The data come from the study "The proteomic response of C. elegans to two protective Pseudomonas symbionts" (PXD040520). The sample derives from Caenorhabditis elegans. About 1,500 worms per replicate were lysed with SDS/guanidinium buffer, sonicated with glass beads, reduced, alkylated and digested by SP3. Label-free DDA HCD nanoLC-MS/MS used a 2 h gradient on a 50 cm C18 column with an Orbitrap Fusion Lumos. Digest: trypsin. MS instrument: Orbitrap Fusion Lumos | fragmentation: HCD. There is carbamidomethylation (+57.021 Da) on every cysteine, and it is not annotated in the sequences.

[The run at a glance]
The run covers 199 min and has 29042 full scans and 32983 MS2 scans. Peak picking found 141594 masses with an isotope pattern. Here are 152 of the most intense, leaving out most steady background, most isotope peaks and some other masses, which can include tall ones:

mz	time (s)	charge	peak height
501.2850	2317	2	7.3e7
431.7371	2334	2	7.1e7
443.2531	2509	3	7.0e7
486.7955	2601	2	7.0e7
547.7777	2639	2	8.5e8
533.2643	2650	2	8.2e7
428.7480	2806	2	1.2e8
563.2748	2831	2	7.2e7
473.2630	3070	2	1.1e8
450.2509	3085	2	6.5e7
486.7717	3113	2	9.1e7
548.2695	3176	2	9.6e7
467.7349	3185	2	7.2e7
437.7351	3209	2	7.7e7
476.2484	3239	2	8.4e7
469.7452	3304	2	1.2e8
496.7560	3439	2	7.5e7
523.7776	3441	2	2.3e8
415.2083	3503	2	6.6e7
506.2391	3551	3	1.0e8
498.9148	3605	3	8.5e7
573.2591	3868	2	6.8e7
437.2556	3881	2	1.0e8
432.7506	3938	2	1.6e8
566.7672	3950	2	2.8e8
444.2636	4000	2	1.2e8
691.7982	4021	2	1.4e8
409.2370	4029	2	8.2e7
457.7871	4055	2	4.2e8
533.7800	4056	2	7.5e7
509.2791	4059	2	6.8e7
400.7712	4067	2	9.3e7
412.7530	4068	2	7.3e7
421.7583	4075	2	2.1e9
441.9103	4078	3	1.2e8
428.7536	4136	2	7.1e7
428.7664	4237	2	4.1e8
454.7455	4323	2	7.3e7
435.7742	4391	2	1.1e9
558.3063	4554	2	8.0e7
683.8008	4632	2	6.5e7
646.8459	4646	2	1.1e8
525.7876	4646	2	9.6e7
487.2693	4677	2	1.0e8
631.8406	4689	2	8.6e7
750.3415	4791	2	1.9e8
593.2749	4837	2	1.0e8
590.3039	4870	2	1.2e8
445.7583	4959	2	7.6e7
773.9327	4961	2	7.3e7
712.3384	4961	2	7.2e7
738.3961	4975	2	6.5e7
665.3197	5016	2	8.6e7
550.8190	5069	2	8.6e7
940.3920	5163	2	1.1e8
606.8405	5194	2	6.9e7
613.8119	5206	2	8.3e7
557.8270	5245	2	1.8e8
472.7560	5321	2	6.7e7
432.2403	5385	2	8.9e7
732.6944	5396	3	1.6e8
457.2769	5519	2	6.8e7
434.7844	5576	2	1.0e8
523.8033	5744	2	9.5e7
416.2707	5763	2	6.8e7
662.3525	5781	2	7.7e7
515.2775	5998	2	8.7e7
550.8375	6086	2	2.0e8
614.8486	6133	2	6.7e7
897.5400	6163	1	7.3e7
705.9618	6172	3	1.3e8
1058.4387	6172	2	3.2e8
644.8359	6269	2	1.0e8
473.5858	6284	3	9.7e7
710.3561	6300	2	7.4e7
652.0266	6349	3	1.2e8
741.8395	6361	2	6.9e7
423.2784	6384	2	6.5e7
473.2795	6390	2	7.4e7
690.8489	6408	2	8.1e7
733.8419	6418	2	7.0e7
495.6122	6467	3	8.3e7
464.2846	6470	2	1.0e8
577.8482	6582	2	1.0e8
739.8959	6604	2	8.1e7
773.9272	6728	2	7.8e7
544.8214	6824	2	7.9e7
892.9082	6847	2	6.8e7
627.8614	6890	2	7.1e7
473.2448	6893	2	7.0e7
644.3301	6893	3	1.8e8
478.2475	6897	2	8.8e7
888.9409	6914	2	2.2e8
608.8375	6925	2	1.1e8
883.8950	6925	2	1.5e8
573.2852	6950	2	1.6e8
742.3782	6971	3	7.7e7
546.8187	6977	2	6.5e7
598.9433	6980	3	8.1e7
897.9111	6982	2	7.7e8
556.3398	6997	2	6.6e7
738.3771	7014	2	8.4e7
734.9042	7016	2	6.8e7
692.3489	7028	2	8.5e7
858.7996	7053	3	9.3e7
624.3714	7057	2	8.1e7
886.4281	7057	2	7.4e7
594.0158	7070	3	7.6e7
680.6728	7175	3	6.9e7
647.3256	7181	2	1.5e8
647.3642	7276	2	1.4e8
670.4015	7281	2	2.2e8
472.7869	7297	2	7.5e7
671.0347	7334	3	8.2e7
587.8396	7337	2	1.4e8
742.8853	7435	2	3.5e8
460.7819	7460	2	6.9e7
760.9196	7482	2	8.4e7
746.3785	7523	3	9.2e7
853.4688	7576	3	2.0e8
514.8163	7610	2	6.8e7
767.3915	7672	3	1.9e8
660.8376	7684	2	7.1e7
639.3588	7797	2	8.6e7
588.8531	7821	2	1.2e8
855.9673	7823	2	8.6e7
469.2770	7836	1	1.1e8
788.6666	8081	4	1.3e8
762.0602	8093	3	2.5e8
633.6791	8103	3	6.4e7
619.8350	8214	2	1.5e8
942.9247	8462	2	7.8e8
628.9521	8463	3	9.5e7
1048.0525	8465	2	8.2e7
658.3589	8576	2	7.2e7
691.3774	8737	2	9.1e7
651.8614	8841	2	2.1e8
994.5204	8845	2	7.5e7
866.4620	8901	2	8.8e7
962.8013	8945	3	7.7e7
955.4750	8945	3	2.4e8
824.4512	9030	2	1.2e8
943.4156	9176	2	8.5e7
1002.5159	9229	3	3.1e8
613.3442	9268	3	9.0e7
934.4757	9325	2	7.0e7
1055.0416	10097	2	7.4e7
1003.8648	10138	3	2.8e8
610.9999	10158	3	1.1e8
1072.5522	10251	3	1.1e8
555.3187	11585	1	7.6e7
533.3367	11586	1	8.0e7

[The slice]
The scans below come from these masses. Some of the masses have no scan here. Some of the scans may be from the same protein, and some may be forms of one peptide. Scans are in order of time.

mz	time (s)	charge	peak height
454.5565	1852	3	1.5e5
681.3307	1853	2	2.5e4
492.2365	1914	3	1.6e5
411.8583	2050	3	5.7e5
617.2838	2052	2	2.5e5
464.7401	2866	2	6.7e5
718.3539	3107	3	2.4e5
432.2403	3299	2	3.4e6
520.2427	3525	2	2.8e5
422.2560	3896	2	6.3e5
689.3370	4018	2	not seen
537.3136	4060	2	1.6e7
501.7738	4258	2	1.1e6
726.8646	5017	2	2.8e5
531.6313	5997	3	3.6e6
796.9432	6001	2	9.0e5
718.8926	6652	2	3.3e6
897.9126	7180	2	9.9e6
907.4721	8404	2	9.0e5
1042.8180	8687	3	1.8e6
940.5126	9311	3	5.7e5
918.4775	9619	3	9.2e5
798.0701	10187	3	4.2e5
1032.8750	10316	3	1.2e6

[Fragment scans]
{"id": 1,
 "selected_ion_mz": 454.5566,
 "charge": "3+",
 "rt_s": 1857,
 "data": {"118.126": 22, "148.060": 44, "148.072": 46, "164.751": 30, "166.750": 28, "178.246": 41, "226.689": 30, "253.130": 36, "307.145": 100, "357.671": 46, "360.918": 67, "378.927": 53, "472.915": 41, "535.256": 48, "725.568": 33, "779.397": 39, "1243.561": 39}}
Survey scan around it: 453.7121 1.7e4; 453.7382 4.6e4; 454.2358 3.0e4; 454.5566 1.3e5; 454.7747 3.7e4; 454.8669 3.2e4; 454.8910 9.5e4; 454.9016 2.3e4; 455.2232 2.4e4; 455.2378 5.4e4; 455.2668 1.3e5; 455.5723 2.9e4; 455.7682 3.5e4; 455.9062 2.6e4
Fragment matches:
  307.145 y2
  535.256 y4
  357.671 b6++
Candidate peptides: {"KVM(ox)HSDIVECK": 0.90}

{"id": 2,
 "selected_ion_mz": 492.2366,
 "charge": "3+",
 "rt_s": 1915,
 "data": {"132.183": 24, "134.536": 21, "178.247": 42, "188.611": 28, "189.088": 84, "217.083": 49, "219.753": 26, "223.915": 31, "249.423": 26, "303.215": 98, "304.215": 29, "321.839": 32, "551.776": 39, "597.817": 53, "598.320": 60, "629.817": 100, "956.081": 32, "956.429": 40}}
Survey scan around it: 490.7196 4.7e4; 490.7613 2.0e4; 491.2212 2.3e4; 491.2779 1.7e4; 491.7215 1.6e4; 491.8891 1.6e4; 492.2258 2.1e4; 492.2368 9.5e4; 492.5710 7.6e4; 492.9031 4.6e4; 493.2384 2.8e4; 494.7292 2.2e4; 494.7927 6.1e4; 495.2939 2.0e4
Fragment matches:
  303.215 y2
  551.776 y9++
  629.817 y11++
  217.083 b2
  597.817 y11-CH4SO++
  189.088 a2
  598.320 y11-CH4SO++ 13C
Candidate peptides: {"SEGVSHAM(ox)ELDKR": 0.70, "something unlisted": 0.30}

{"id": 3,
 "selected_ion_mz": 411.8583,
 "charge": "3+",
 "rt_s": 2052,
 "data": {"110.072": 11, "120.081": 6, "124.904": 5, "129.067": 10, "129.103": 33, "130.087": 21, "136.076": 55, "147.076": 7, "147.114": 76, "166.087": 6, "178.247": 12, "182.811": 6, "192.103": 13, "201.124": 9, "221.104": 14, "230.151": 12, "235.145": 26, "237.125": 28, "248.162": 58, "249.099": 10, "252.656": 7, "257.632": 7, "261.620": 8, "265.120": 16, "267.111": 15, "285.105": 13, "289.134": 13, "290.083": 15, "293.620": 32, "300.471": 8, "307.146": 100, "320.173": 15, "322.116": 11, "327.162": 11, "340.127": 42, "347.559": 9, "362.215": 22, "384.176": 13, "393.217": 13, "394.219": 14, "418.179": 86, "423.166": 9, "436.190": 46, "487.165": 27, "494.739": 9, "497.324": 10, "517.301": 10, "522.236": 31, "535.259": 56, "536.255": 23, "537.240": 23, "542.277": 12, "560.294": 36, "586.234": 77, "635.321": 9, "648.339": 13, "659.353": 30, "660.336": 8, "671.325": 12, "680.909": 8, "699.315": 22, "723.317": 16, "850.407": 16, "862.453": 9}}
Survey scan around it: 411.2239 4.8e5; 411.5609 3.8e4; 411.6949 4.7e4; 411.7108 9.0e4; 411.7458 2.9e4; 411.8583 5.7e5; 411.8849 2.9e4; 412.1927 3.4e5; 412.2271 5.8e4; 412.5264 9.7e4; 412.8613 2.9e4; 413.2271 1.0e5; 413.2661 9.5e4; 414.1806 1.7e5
Against scan 1, the neutral mass is about 128.09 Da lighter. The peaks in common include that scan's y2 and y4. Moved by the same mass, divided by the ion's charge: that scan's b6++ to 293.620 (b5++ here).
Fragment matches:
  147.114 y1
  307.146 y2
  436.190 y3
  535.259 y4
  648.339 y5
  850.407 y7
  384.176 b3
  586.234 b5
  293.620 b5++
  699.315 b6
  129.103 y1-H2O
  130.087 y1-NH3
  289.134 y2-H2O
  418.179 y3-H2O
  320.173 b3-CH4SO
  522.236 b5-CH4SO
  635.321 b6-CH4SO
  671.325 a6
  285.105 internal M(ox)H
  290.083 internal EC
  322.116 internal HSD-H2O
  340.127 internal HSD
  487.165 internal M(ox)HSD
  110.072 imm H
Candidate peptides: {"VM(ox)HSDIVECK": 0.99}

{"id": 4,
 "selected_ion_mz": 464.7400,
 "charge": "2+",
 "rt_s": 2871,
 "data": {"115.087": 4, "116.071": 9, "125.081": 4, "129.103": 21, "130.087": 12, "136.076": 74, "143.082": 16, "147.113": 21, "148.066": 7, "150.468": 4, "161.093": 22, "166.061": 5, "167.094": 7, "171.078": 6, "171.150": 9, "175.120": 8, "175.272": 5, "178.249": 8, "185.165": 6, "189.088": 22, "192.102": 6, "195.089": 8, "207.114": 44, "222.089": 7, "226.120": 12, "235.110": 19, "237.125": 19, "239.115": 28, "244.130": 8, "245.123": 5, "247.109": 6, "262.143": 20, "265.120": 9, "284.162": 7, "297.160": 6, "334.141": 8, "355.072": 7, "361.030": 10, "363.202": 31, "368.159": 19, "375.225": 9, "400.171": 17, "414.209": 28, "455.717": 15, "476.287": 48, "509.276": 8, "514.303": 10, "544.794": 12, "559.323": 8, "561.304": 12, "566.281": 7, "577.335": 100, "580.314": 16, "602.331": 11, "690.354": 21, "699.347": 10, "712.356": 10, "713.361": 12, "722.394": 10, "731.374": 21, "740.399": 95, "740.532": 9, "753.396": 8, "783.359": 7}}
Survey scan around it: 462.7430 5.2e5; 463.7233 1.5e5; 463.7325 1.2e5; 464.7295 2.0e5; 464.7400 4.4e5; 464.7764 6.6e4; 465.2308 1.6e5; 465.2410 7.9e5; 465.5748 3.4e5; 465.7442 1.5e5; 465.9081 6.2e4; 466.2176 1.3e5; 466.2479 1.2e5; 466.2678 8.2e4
Fragment matches:
  175.120 y1
  363.202 y3
  476.287 y4
  577.335 y5
  740.399 y6
  189.088 b2
  566.281 b5
  245.123 y2-NH3
  559.323 y5-H2O
  722.394 y6-H2O
  171.078 b2-H2O
  334.141 b3-H2O
  161.093 a2
  237.125 internal TY-CO
  247.109 internal TY-H2O
  265.120 internal TY
  136.076 imm Y
Candidate peptides: {"STYTLTSR": 0.99}

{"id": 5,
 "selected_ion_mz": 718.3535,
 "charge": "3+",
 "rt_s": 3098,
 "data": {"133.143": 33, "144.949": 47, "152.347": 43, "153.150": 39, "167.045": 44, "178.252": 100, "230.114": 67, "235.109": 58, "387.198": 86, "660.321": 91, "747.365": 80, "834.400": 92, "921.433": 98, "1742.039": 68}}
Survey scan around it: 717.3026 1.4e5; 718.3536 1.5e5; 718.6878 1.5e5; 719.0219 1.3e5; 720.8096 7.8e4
Fragment matches:
  387.198 y3
  747.365 y7
  834.400 y8
  921.433 y9
  235.109 b2
Candidate peptides: {"FSASQQKPVASTSSSSSVPDR": 0.90}

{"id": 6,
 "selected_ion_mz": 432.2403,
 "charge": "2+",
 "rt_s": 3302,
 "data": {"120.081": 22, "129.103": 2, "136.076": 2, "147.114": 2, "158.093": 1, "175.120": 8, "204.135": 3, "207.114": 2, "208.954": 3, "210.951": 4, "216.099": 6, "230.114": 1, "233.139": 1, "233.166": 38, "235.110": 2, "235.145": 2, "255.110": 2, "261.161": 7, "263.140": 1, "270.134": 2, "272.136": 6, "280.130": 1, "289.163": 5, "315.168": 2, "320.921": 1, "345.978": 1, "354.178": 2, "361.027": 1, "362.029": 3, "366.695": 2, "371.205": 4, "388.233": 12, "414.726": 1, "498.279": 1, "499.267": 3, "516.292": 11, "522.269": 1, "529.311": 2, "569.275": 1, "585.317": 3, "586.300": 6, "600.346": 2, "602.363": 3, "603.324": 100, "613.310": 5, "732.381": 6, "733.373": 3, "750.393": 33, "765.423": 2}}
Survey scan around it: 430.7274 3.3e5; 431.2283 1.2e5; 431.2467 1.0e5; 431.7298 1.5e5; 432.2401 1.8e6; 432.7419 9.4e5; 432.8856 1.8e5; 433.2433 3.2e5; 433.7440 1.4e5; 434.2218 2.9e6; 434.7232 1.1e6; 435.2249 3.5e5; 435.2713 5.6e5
Fragment matches:
  175.120 y1
  289.163 y2
  388.233 y3
  516.292 y4
  603.324 y5
  750.393 y6
  261.161 b2
  158.093 y1-NH3
  272.136 y2-NH3
  371.205 y3-NH3
  498.279 y4-H2O
  499.267 y4-NH3
  585.317 y5-H2O
  586.300 y5-NH3
  732.381 y6-H2O
  733.373 y6-NH3
  366.695 y6-H2O++
  233.166 a2
  207.114 internal FS-CO
  216.099 internal SQ
  235.110 internal FS
  315.168 internal SQV
  120.081 imm F
Candidate peptides: {"LFSQVNR": 0.99}

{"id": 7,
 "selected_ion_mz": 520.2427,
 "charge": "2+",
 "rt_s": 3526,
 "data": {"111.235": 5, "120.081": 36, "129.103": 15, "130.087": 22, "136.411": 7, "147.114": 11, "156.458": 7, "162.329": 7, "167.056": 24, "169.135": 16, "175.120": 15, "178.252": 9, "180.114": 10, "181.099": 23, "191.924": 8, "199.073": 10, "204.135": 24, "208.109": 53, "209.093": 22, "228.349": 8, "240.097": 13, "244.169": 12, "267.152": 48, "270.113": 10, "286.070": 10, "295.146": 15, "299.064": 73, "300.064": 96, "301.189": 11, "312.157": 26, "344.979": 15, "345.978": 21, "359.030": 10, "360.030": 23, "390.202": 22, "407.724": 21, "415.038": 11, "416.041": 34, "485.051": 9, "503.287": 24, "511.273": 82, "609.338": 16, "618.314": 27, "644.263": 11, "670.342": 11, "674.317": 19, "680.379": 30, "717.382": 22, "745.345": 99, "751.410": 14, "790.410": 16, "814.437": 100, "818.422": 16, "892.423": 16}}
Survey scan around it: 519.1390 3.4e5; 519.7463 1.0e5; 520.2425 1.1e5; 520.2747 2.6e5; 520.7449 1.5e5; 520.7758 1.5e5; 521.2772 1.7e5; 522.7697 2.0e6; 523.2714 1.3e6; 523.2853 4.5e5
Fragment matches:
  175.120 y1
  674.317 y5
  745.345 y6
  892.423 y7
  295.146 b2
  267.152 a2
  120.081 imm F
Candidate peptides: {"FFACQNPR": 0.70, "something unlisted": 0.30}
Probably mixed in: QPPVDLGEGK, charge 2, m/z 520.27; its peaks: y1 147.114, y2 204.135, y4 390.202, y5 503.287, y6 618.314, y7 717.382, y8 814.437

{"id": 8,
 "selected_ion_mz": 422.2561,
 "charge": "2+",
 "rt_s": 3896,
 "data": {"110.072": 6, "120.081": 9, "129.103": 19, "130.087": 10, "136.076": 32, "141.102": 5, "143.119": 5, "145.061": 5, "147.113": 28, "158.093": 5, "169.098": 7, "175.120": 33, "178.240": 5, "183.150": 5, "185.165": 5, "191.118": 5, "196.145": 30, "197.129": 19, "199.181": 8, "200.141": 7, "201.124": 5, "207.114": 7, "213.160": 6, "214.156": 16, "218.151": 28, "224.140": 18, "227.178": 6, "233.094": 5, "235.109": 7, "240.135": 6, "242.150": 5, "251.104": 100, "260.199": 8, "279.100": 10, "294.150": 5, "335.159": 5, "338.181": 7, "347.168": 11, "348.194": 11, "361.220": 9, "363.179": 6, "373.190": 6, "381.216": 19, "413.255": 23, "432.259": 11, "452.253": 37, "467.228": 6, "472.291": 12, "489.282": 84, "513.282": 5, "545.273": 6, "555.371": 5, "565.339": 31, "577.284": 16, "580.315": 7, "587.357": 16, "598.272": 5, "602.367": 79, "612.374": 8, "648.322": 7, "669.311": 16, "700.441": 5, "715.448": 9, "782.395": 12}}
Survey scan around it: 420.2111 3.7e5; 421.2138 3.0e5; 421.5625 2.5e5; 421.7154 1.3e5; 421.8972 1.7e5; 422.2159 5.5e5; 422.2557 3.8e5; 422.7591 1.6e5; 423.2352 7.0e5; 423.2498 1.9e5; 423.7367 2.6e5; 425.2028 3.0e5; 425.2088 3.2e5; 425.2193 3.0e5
Fragment matches:
  175.120 y1
  361.220 y3
  432.259 y4
  489.282 y5
  602.367 y6
  715.448 y7
  242.150 b2
  158.093 y1-NH3
  224.140 b2-H2O
  214.156 a2
  413.255 precursor-H2O++
Candidate peptides: {"QLLGASVR": 0.95}

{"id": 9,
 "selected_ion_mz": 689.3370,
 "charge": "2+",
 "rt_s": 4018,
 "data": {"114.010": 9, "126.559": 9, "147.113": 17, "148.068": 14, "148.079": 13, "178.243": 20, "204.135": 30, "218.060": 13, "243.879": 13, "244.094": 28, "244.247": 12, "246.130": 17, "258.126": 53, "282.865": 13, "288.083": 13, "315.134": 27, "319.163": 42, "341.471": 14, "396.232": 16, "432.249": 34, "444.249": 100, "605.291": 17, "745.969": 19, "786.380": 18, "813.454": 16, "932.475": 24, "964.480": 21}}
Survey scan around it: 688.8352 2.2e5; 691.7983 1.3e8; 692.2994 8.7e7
Fragment matches:
  147.113 y1
  204.135 y2
  605.291 y7
  964.480 y10
  244.094 b2
  315.134 b3
Candidate peptides: {"NEAVLM(ox)VGETGGGK": 0.90}

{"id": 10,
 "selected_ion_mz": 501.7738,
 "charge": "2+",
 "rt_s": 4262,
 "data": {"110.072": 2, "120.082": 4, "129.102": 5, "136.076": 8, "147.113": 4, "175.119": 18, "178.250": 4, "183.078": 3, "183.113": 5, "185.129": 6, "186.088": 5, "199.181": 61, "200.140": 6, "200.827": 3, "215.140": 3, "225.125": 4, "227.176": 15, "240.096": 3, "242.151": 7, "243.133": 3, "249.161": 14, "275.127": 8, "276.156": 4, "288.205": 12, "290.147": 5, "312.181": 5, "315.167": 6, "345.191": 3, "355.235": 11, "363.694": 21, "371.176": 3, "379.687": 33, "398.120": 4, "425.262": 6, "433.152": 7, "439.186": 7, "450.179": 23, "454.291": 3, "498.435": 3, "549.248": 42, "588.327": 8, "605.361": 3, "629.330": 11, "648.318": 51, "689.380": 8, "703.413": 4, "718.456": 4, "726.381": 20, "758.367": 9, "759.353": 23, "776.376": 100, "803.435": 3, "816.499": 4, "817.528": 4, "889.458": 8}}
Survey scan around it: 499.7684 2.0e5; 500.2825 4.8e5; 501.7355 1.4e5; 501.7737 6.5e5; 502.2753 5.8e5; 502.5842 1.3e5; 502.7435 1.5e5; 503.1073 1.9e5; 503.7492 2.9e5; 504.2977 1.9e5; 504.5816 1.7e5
Fragment matches:
  175.119 y1
  290.147 y2
  450.179 y3
  549.248 y4
  275.127 y4++
  648.318 y5
  776.376 y6
  889.458 y7
  227.176 b2
  355.235 b3
  433.152 y3-NH3
  758.367 y6-H2O
  759.353 y6-NH3
  379.687 y6-H2O++
  199.181 a2
  242.151 internal IQ
Candidate peptides: {"LIQVVCDR": 0.99}

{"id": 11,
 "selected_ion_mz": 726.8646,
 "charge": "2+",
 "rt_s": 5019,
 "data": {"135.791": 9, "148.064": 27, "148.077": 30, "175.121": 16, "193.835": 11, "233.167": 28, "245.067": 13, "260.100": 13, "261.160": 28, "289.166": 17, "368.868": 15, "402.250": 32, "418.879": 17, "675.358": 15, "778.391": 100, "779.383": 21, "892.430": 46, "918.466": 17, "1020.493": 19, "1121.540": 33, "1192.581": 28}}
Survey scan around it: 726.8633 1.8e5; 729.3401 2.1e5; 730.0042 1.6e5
Fragment matches:
  175.121 y1
  778.391 y8
  892.430 y9
  1020.493 y10
  1121.540 y11
  1192.581 y12
  261.160 b2
  675.358 b6
  233.167 a2
Candidate peptides: {"LFATQNPAGSYAGR": 0.90}

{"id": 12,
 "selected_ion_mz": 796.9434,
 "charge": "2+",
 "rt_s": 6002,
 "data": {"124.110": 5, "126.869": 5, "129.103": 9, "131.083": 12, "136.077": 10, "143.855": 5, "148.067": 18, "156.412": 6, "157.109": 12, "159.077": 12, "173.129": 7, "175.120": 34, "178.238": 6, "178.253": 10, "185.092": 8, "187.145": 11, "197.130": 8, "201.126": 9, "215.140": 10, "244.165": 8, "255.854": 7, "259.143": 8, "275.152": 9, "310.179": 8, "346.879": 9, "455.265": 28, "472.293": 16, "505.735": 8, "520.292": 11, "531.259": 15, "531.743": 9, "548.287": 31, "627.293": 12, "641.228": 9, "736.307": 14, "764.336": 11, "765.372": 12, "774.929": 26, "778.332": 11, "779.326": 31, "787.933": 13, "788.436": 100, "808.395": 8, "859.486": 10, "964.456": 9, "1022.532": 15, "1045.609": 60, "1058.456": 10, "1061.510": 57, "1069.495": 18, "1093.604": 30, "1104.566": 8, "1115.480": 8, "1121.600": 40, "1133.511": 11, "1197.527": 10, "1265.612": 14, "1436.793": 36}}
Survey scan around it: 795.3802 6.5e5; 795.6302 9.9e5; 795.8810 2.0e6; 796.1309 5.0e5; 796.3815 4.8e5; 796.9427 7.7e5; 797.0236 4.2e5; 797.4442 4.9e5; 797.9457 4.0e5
Fragment matches:
  175.120 y1
  472.293 y4
  1045.609 y9
  1436.793 y12
  548.287 b4
  859.486 b7
  1022.532 b8
  1121.600 b9
  157.109 y1-H2O
  259.143 y2-NH3
  455.265 y4-NH3
  531.259 b4-NH3
  1104.566 b9-NH3
  520.292 a4
  1093.604 a9
  787.933 precursor-H2O++
  788.436 precursor-NH3++
  173.129 internal VT-CO
  187.145 internal IT-CO
  197.130 internal VP
  201.126 internal VT
  215.140 internal IT
  136.077 imm Y
Candidate peptides: {"RYVEPITYVPVTR": 0.90}

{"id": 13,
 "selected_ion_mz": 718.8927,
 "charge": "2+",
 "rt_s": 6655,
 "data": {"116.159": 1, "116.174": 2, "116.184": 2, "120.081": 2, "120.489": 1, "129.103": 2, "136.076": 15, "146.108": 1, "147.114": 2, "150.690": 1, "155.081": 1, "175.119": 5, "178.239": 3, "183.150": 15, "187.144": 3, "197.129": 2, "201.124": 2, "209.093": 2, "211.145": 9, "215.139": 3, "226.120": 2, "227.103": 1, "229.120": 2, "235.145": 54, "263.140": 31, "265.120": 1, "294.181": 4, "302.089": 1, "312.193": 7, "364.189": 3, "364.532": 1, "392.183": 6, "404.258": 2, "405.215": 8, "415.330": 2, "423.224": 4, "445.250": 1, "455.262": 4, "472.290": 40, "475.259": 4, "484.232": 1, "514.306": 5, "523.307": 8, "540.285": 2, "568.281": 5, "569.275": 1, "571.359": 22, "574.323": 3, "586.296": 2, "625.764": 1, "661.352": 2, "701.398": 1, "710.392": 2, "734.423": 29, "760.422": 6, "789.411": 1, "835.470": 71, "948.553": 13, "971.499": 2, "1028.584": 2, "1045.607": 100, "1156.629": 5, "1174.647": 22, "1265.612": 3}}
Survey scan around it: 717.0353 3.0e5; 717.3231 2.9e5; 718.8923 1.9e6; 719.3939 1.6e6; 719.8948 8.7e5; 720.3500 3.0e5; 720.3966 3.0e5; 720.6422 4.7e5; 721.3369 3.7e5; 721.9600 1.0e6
Against scan 12, this peptide measures about 156.10 Da lighter. The peaks in common include that scan's y1, y4 and y9. Moved by the same mass: scan 12's b4 to 392.183 (b3 here).
Fragment matches:
  175.119 y1
  472.290 y4
  571.359 y5
  734.423 y6
  835.470 y7
  948.553 y8
  1045.607 y9
  523.307 y9++
  1174.647 y10
  263.140 b2
  392.183 b3
  455.262 y4-NH3
  1028.584 y9-NH3
  514.306 y9-H2O++
  235.145 a2
  364.189 a3
  183.150 internal PI-CO
  187.144 internal IT-CO
  197.129 internal VP
  201.124 internal VT
  209.093 internal EP-H2O
  211.145 internal PI
  215.139 internal IT
  227.103 internal EP
  229.120 internal VE
  265.120 internal TY
  294.181 internal PIT-H2O
  312.193 internal PIT
  475.259 internal PITY
  574.323 internal PITYV
  136.076 imm Y
Candidate peptides: {"YVEPITYVPVTR": 0.99}

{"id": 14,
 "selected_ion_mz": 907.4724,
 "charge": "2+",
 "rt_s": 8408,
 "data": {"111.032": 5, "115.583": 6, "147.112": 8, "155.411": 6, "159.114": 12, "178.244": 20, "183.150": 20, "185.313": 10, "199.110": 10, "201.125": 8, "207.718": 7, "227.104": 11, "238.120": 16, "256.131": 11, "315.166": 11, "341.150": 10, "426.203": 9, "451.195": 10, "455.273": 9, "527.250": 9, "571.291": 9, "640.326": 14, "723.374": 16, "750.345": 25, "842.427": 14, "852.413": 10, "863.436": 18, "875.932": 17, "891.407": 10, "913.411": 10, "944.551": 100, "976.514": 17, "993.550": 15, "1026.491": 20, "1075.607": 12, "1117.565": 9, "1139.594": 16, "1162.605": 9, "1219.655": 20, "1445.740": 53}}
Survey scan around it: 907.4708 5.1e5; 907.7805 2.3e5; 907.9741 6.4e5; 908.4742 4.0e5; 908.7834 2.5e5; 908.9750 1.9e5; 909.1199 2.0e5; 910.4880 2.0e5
Fragment matches:
  147.112 y1
  944.551 y8
  1075.607 y9
  1162.605 y10
  1219.655 y11
  1445.740 y13
  723.374 y13++
  256.131 b3
  238.120 b3-H2O
Candidate peptides: {"GTPLPEGSMPPFLTIEK": 0.90}

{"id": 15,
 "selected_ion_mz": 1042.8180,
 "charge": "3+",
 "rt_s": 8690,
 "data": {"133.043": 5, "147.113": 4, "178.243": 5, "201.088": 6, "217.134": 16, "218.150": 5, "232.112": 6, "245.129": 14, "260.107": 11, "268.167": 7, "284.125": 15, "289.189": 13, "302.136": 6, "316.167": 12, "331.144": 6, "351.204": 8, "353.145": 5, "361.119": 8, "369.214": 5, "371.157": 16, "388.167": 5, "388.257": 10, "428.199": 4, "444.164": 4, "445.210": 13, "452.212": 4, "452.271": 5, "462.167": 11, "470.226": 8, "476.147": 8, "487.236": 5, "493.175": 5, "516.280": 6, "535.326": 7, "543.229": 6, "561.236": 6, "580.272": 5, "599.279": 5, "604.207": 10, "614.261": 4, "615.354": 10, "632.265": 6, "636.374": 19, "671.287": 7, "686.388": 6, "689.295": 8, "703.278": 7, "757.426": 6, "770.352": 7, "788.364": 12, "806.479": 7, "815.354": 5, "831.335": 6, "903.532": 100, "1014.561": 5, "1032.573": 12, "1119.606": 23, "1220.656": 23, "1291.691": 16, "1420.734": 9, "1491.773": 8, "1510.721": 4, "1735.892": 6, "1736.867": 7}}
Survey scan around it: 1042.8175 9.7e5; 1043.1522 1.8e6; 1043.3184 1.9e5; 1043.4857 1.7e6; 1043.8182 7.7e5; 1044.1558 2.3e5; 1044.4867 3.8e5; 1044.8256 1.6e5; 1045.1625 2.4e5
Fragment matches:
  147.113 y1
  218.150 y2
  289.189 y3
  388.257 y4
  535.326 y5
  268.167 y5++
  636.374 y6
  806.479 y8
  903.532 y9
  452.271 y9++
  1032.573 y10
  1119.606 y11
  1220.656 y12
  1291.691 y13
  1420.734 y14
  1491.773 y15
  1735.892 y17
  302.136 b3
  462.167 b4
  561.236 b5
  689.295 b7
  788.364 b8
  1014.561 y10-H2O
  284.125 b3-H2O
  543.229 b5-H2O
  614.261 b6-H2O
  671.287 b7-H2O
  770.352 b8-H2O
  201.088 internal AE
  217.134 internal PF-CO
  232.112 internal VC-CO
  245.129 internal PF
  260.107 internal VC
  316.167 internal PFA
  331.144 internal CVA
  361.119 internal CAE
  369.214 internal PGIT
  371.157 internal SEPG
  388.167 internal CVAG
  445.210 internal PFAE
  476.147 internal CAED
  516.280 internal PGITF
  615.354 internal PGITFV
  133.043 imm C(cam)
Candidate peptides: {"DSVCVAGVCAEDQPFAEATSEPGITFVAAK": 0.99}

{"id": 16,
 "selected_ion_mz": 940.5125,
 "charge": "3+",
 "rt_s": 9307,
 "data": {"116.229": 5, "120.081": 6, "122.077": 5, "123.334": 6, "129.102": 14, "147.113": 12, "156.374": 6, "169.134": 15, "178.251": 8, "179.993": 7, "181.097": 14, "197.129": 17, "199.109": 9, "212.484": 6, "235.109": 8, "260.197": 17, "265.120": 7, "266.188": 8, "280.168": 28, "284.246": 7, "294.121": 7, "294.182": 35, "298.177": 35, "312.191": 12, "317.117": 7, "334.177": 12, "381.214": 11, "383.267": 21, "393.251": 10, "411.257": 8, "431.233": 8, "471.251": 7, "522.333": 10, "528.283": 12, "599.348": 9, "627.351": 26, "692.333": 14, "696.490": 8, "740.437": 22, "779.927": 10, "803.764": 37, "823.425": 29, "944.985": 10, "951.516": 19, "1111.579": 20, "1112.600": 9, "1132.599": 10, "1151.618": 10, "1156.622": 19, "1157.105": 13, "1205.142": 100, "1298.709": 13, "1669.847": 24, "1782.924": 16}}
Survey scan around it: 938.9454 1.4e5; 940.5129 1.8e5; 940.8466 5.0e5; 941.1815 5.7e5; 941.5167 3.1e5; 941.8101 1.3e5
Fragment matches:
  147.113 y1
  260.197 y2
  522.333 y4
  823.425 y7
  951.516 y8
  1151.618 y10
  1298.709 y11
  1669.847 y15
  1782.924 y16
  1156.622 y21++
  1205.142 y22++
  197.129 b2
  298.177 b3
  411.257 b4
  129.102 y1-H2O
  280.168 b3-H2O
  393.251 b4-H2O
  169.134 a2
  383.267 a4
  181.097 internal PT-H2O
  199.109 internal PT
  235.109 internal SF
  294.182 internal PPV
  312.191 internal PTL
  334.177 internal VSF
  381.214 internal PPVS
  431.233 internal PVSF
  528.283 internal PPVSF
  627.351 internal PPVSFV
  120.081 imm F
Candidate peptides: {"VPTLPPVSFVIGGQEFSLKGEDYVLK": 0.99}

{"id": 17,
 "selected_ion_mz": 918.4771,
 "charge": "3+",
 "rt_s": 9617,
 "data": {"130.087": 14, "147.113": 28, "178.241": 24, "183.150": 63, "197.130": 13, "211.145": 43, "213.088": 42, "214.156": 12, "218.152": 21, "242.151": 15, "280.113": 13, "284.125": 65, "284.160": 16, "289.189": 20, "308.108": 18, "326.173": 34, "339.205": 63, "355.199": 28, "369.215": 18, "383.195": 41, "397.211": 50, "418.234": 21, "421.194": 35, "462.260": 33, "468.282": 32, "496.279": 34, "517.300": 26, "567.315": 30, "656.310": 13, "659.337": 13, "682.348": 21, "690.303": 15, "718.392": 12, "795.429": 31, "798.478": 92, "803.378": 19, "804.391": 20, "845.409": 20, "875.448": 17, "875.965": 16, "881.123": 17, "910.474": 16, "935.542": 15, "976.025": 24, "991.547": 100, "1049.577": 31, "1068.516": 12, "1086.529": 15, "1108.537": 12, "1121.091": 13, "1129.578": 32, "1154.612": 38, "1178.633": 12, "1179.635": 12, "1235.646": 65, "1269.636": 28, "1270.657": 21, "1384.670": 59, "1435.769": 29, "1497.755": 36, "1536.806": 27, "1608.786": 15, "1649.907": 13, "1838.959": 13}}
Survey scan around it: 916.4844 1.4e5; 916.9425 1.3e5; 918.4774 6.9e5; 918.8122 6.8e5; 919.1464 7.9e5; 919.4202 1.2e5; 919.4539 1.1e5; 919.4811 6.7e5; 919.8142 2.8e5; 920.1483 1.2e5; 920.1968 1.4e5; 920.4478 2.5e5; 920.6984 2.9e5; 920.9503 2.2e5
Fragment matches:
  147.113 y1
  218.152 y2
  289.189 y3
  418.234 y4
  517.300 y5
  798.478 y8
  935.542 y9
  1049.577 y10
  1178.633 y11
  1235.646 y12
  1435.769 y14
  718.392 y14++
  1536.806 y15
  1649.907 y16
  875.965 y17++
  976.025 y19++
  1129.578 y21++
  211.145 b2
  326.173 b3
  397.211 b4
  496.279 b5
  656.310 b6
  803.378 b7
  130.087 y1-NH3
  910.474 y18-H2O++
  1086.529 b10-H2O
  183.150 a2
  369.215 a4
  468.282 a5
  213.088 internal PD
  280.113 internal CF-CO
  284.125 internal PDA
  308.108 internal CF
  383.195 internal PDAV
  421.194 internal CFL
  1179.635 y11 13C
Candidate peptides: {"LPDAVCFLSTLTSLGENHPAIVEAAK": 0.99}

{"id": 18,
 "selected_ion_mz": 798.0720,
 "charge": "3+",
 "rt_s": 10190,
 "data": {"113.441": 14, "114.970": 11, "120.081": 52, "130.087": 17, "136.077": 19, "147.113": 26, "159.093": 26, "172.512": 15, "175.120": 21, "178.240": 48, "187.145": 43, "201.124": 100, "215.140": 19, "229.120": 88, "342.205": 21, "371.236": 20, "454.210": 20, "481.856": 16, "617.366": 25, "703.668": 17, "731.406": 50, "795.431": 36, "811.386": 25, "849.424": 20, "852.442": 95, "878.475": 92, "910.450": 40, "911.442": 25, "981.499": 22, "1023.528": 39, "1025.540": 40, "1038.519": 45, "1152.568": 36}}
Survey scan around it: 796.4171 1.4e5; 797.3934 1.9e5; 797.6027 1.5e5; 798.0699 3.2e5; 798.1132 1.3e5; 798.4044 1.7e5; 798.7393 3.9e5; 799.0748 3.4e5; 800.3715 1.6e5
Fragment matches:
  147.113 y1
  617.366 y6
  731.406 y7
  878.475 y8
  1025.540 y9
  229.120 b2
  342.205 b3
  910.450 b8
  1023.528 b9
  1152.568 b10
  130.087 y1-NH3
  981.499 y17-H2O++
  201.124 a2
  120.081 imm F
Candidate peptides: {"DLLATMHQIENTFFNQASAIK": 0.99}

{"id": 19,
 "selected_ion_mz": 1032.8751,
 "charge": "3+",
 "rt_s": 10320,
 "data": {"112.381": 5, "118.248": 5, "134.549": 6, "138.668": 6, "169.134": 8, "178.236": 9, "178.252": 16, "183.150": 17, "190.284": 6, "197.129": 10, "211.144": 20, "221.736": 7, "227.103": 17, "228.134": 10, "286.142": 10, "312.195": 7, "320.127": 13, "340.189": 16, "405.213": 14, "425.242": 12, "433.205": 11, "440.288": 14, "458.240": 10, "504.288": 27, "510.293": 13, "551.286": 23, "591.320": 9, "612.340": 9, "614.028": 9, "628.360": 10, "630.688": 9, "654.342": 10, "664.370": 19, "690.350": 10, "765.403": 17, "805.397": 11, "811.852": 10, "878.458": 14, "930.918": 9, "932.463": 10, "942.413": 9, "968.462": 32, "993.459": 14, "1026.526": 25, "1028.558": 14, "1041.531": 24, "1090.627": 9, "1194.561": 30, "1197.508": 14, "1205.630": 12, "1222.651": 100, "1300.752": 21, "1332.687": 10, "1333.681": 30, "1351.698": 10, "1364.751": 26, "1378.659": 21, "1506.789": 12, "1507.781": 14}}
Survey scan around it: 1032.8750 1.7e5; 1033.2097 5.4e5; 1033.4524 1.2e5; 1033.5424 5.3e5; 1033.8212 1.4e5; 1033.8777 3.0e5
Fragment matches:
  551.286 y4
  664.370 y5
  765.403 y6
  1026.526 y8
  1222.651 y10
  1506.789 y13
  1332.687 y24++
  320.127 b3
  433.205 b4
  805.397 b8
  968.462 b9
  1194.561 b11
  1378.659 b13
  1205.630 y10-NH3
  1333.681 y11-NH3
  405.213 a4
  169.134 internal PV-CO
  197.129 internal PV
  227.103 internal PE
  228.134 internal VQ
  286.142 internal DGI
  340.189 internal PEI
  458.240 internal PVFN
  510.293 internal PEIAV
  1507.781 y13 13C
Candidate peptides: {"FDGILGMAYPEIAVLGVQPVFNTLFEQK": 0.90}

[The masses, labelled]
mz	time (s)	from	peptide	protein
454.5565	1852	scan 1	KVM(ox)HSDIVECK	col-124
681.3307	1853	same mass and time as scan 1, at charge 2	KVM(ox)HSDIVECK	col-124
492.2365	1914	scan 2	SEGVSHAM(ox)ELDKR (uncertain)	unc-132, if the peptide is right
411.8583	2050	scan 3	VM(ox)HSDIVECK	col-124
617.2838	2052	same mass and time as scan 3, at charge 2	VM(ox)HSDIVECK	col-124
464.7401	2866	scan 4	STYTLTSR	unc-132
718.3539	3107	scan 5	FSASQQKPVASTSSSSSVPDR	mrps-2
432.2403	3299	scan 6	LFSQVNR	col-124
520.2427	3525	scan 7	FFACQNPR (uncertain)	Midasin (L8E6W9), if the peptide is right
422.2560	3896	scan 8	QLLGASVR	mrps-2
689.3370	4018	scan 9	NEAVLM(ox)VGETGGGK	Midasin (L8E6W9)
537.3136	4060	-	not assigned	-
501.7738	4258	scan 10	LIQVVCDR	unc-132
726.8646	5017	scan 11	LFATQNPAGSYAGR	Midasin (L8E6W9)
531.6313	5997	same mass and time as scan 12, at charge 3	RYVEPITYVPVTR	asp-4
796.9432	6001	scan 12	RYVEPITYVPVTR	asp-4
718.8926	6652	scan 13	YVEPITYVPVTR	asp-4
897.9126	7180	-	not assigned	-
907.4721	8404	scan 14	GTPLPEGSMPPFLTIEK	unc-132
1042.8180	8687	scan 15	DSVCVAGVCAEDQPFAEATSEPGITFVAAK	asp-4
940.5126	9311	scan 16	VPTLPPVSFVIGGQEFSLKGEDYVLK	asp-4
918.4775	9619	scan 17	LPDAVCFLSTLTSLGENHPAIVEAAK	mrps-2
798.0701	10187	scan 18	DLLATMHQIENTFFNQASAIK	unc-132
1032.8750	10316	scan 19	FDGILGMAYPEIAVLGVQPVFNTLFEQK	asp-4

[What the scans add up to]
- Scans 1, 3 and 6: 3 peptides of Nematode cuticle collagen N-terminal domain-containing protein (col-124, Q9NAR3). These scans cover residues 44-54 and 60-66 of its 291 residues.
- Scans 4, 10, 14 and 18: 4 peptides of NadR/Ttd14 AAA domain-containing protein (unc-132, O01619). These scans cover residues 167-187, 297-304, 365-372 and 451-467 of its 501 residues. Scan 2 may belong here too.
- Scans 5, 8 and 17: 3 peptides of Small ribosomal subunit protein uS2m (mrps-2, O17004). These scans cover residues 19-39 and 174-207 of its 264 residues.
- Scans 9 and 11: 2 peptides of Midasin (CELE_F55F10.1, L8E6W9). These scans cover residues 859-872 and 1038-1051 of its 4362 residues. Scan 7 may belong here too.
- Scans 12, 13, 15, 16 and 19: 5 peptides of Aspartic protease 4 (asp-4, Q21966). These scans cover residues 169-226, 258-270 and 335-360 of its 444 residues.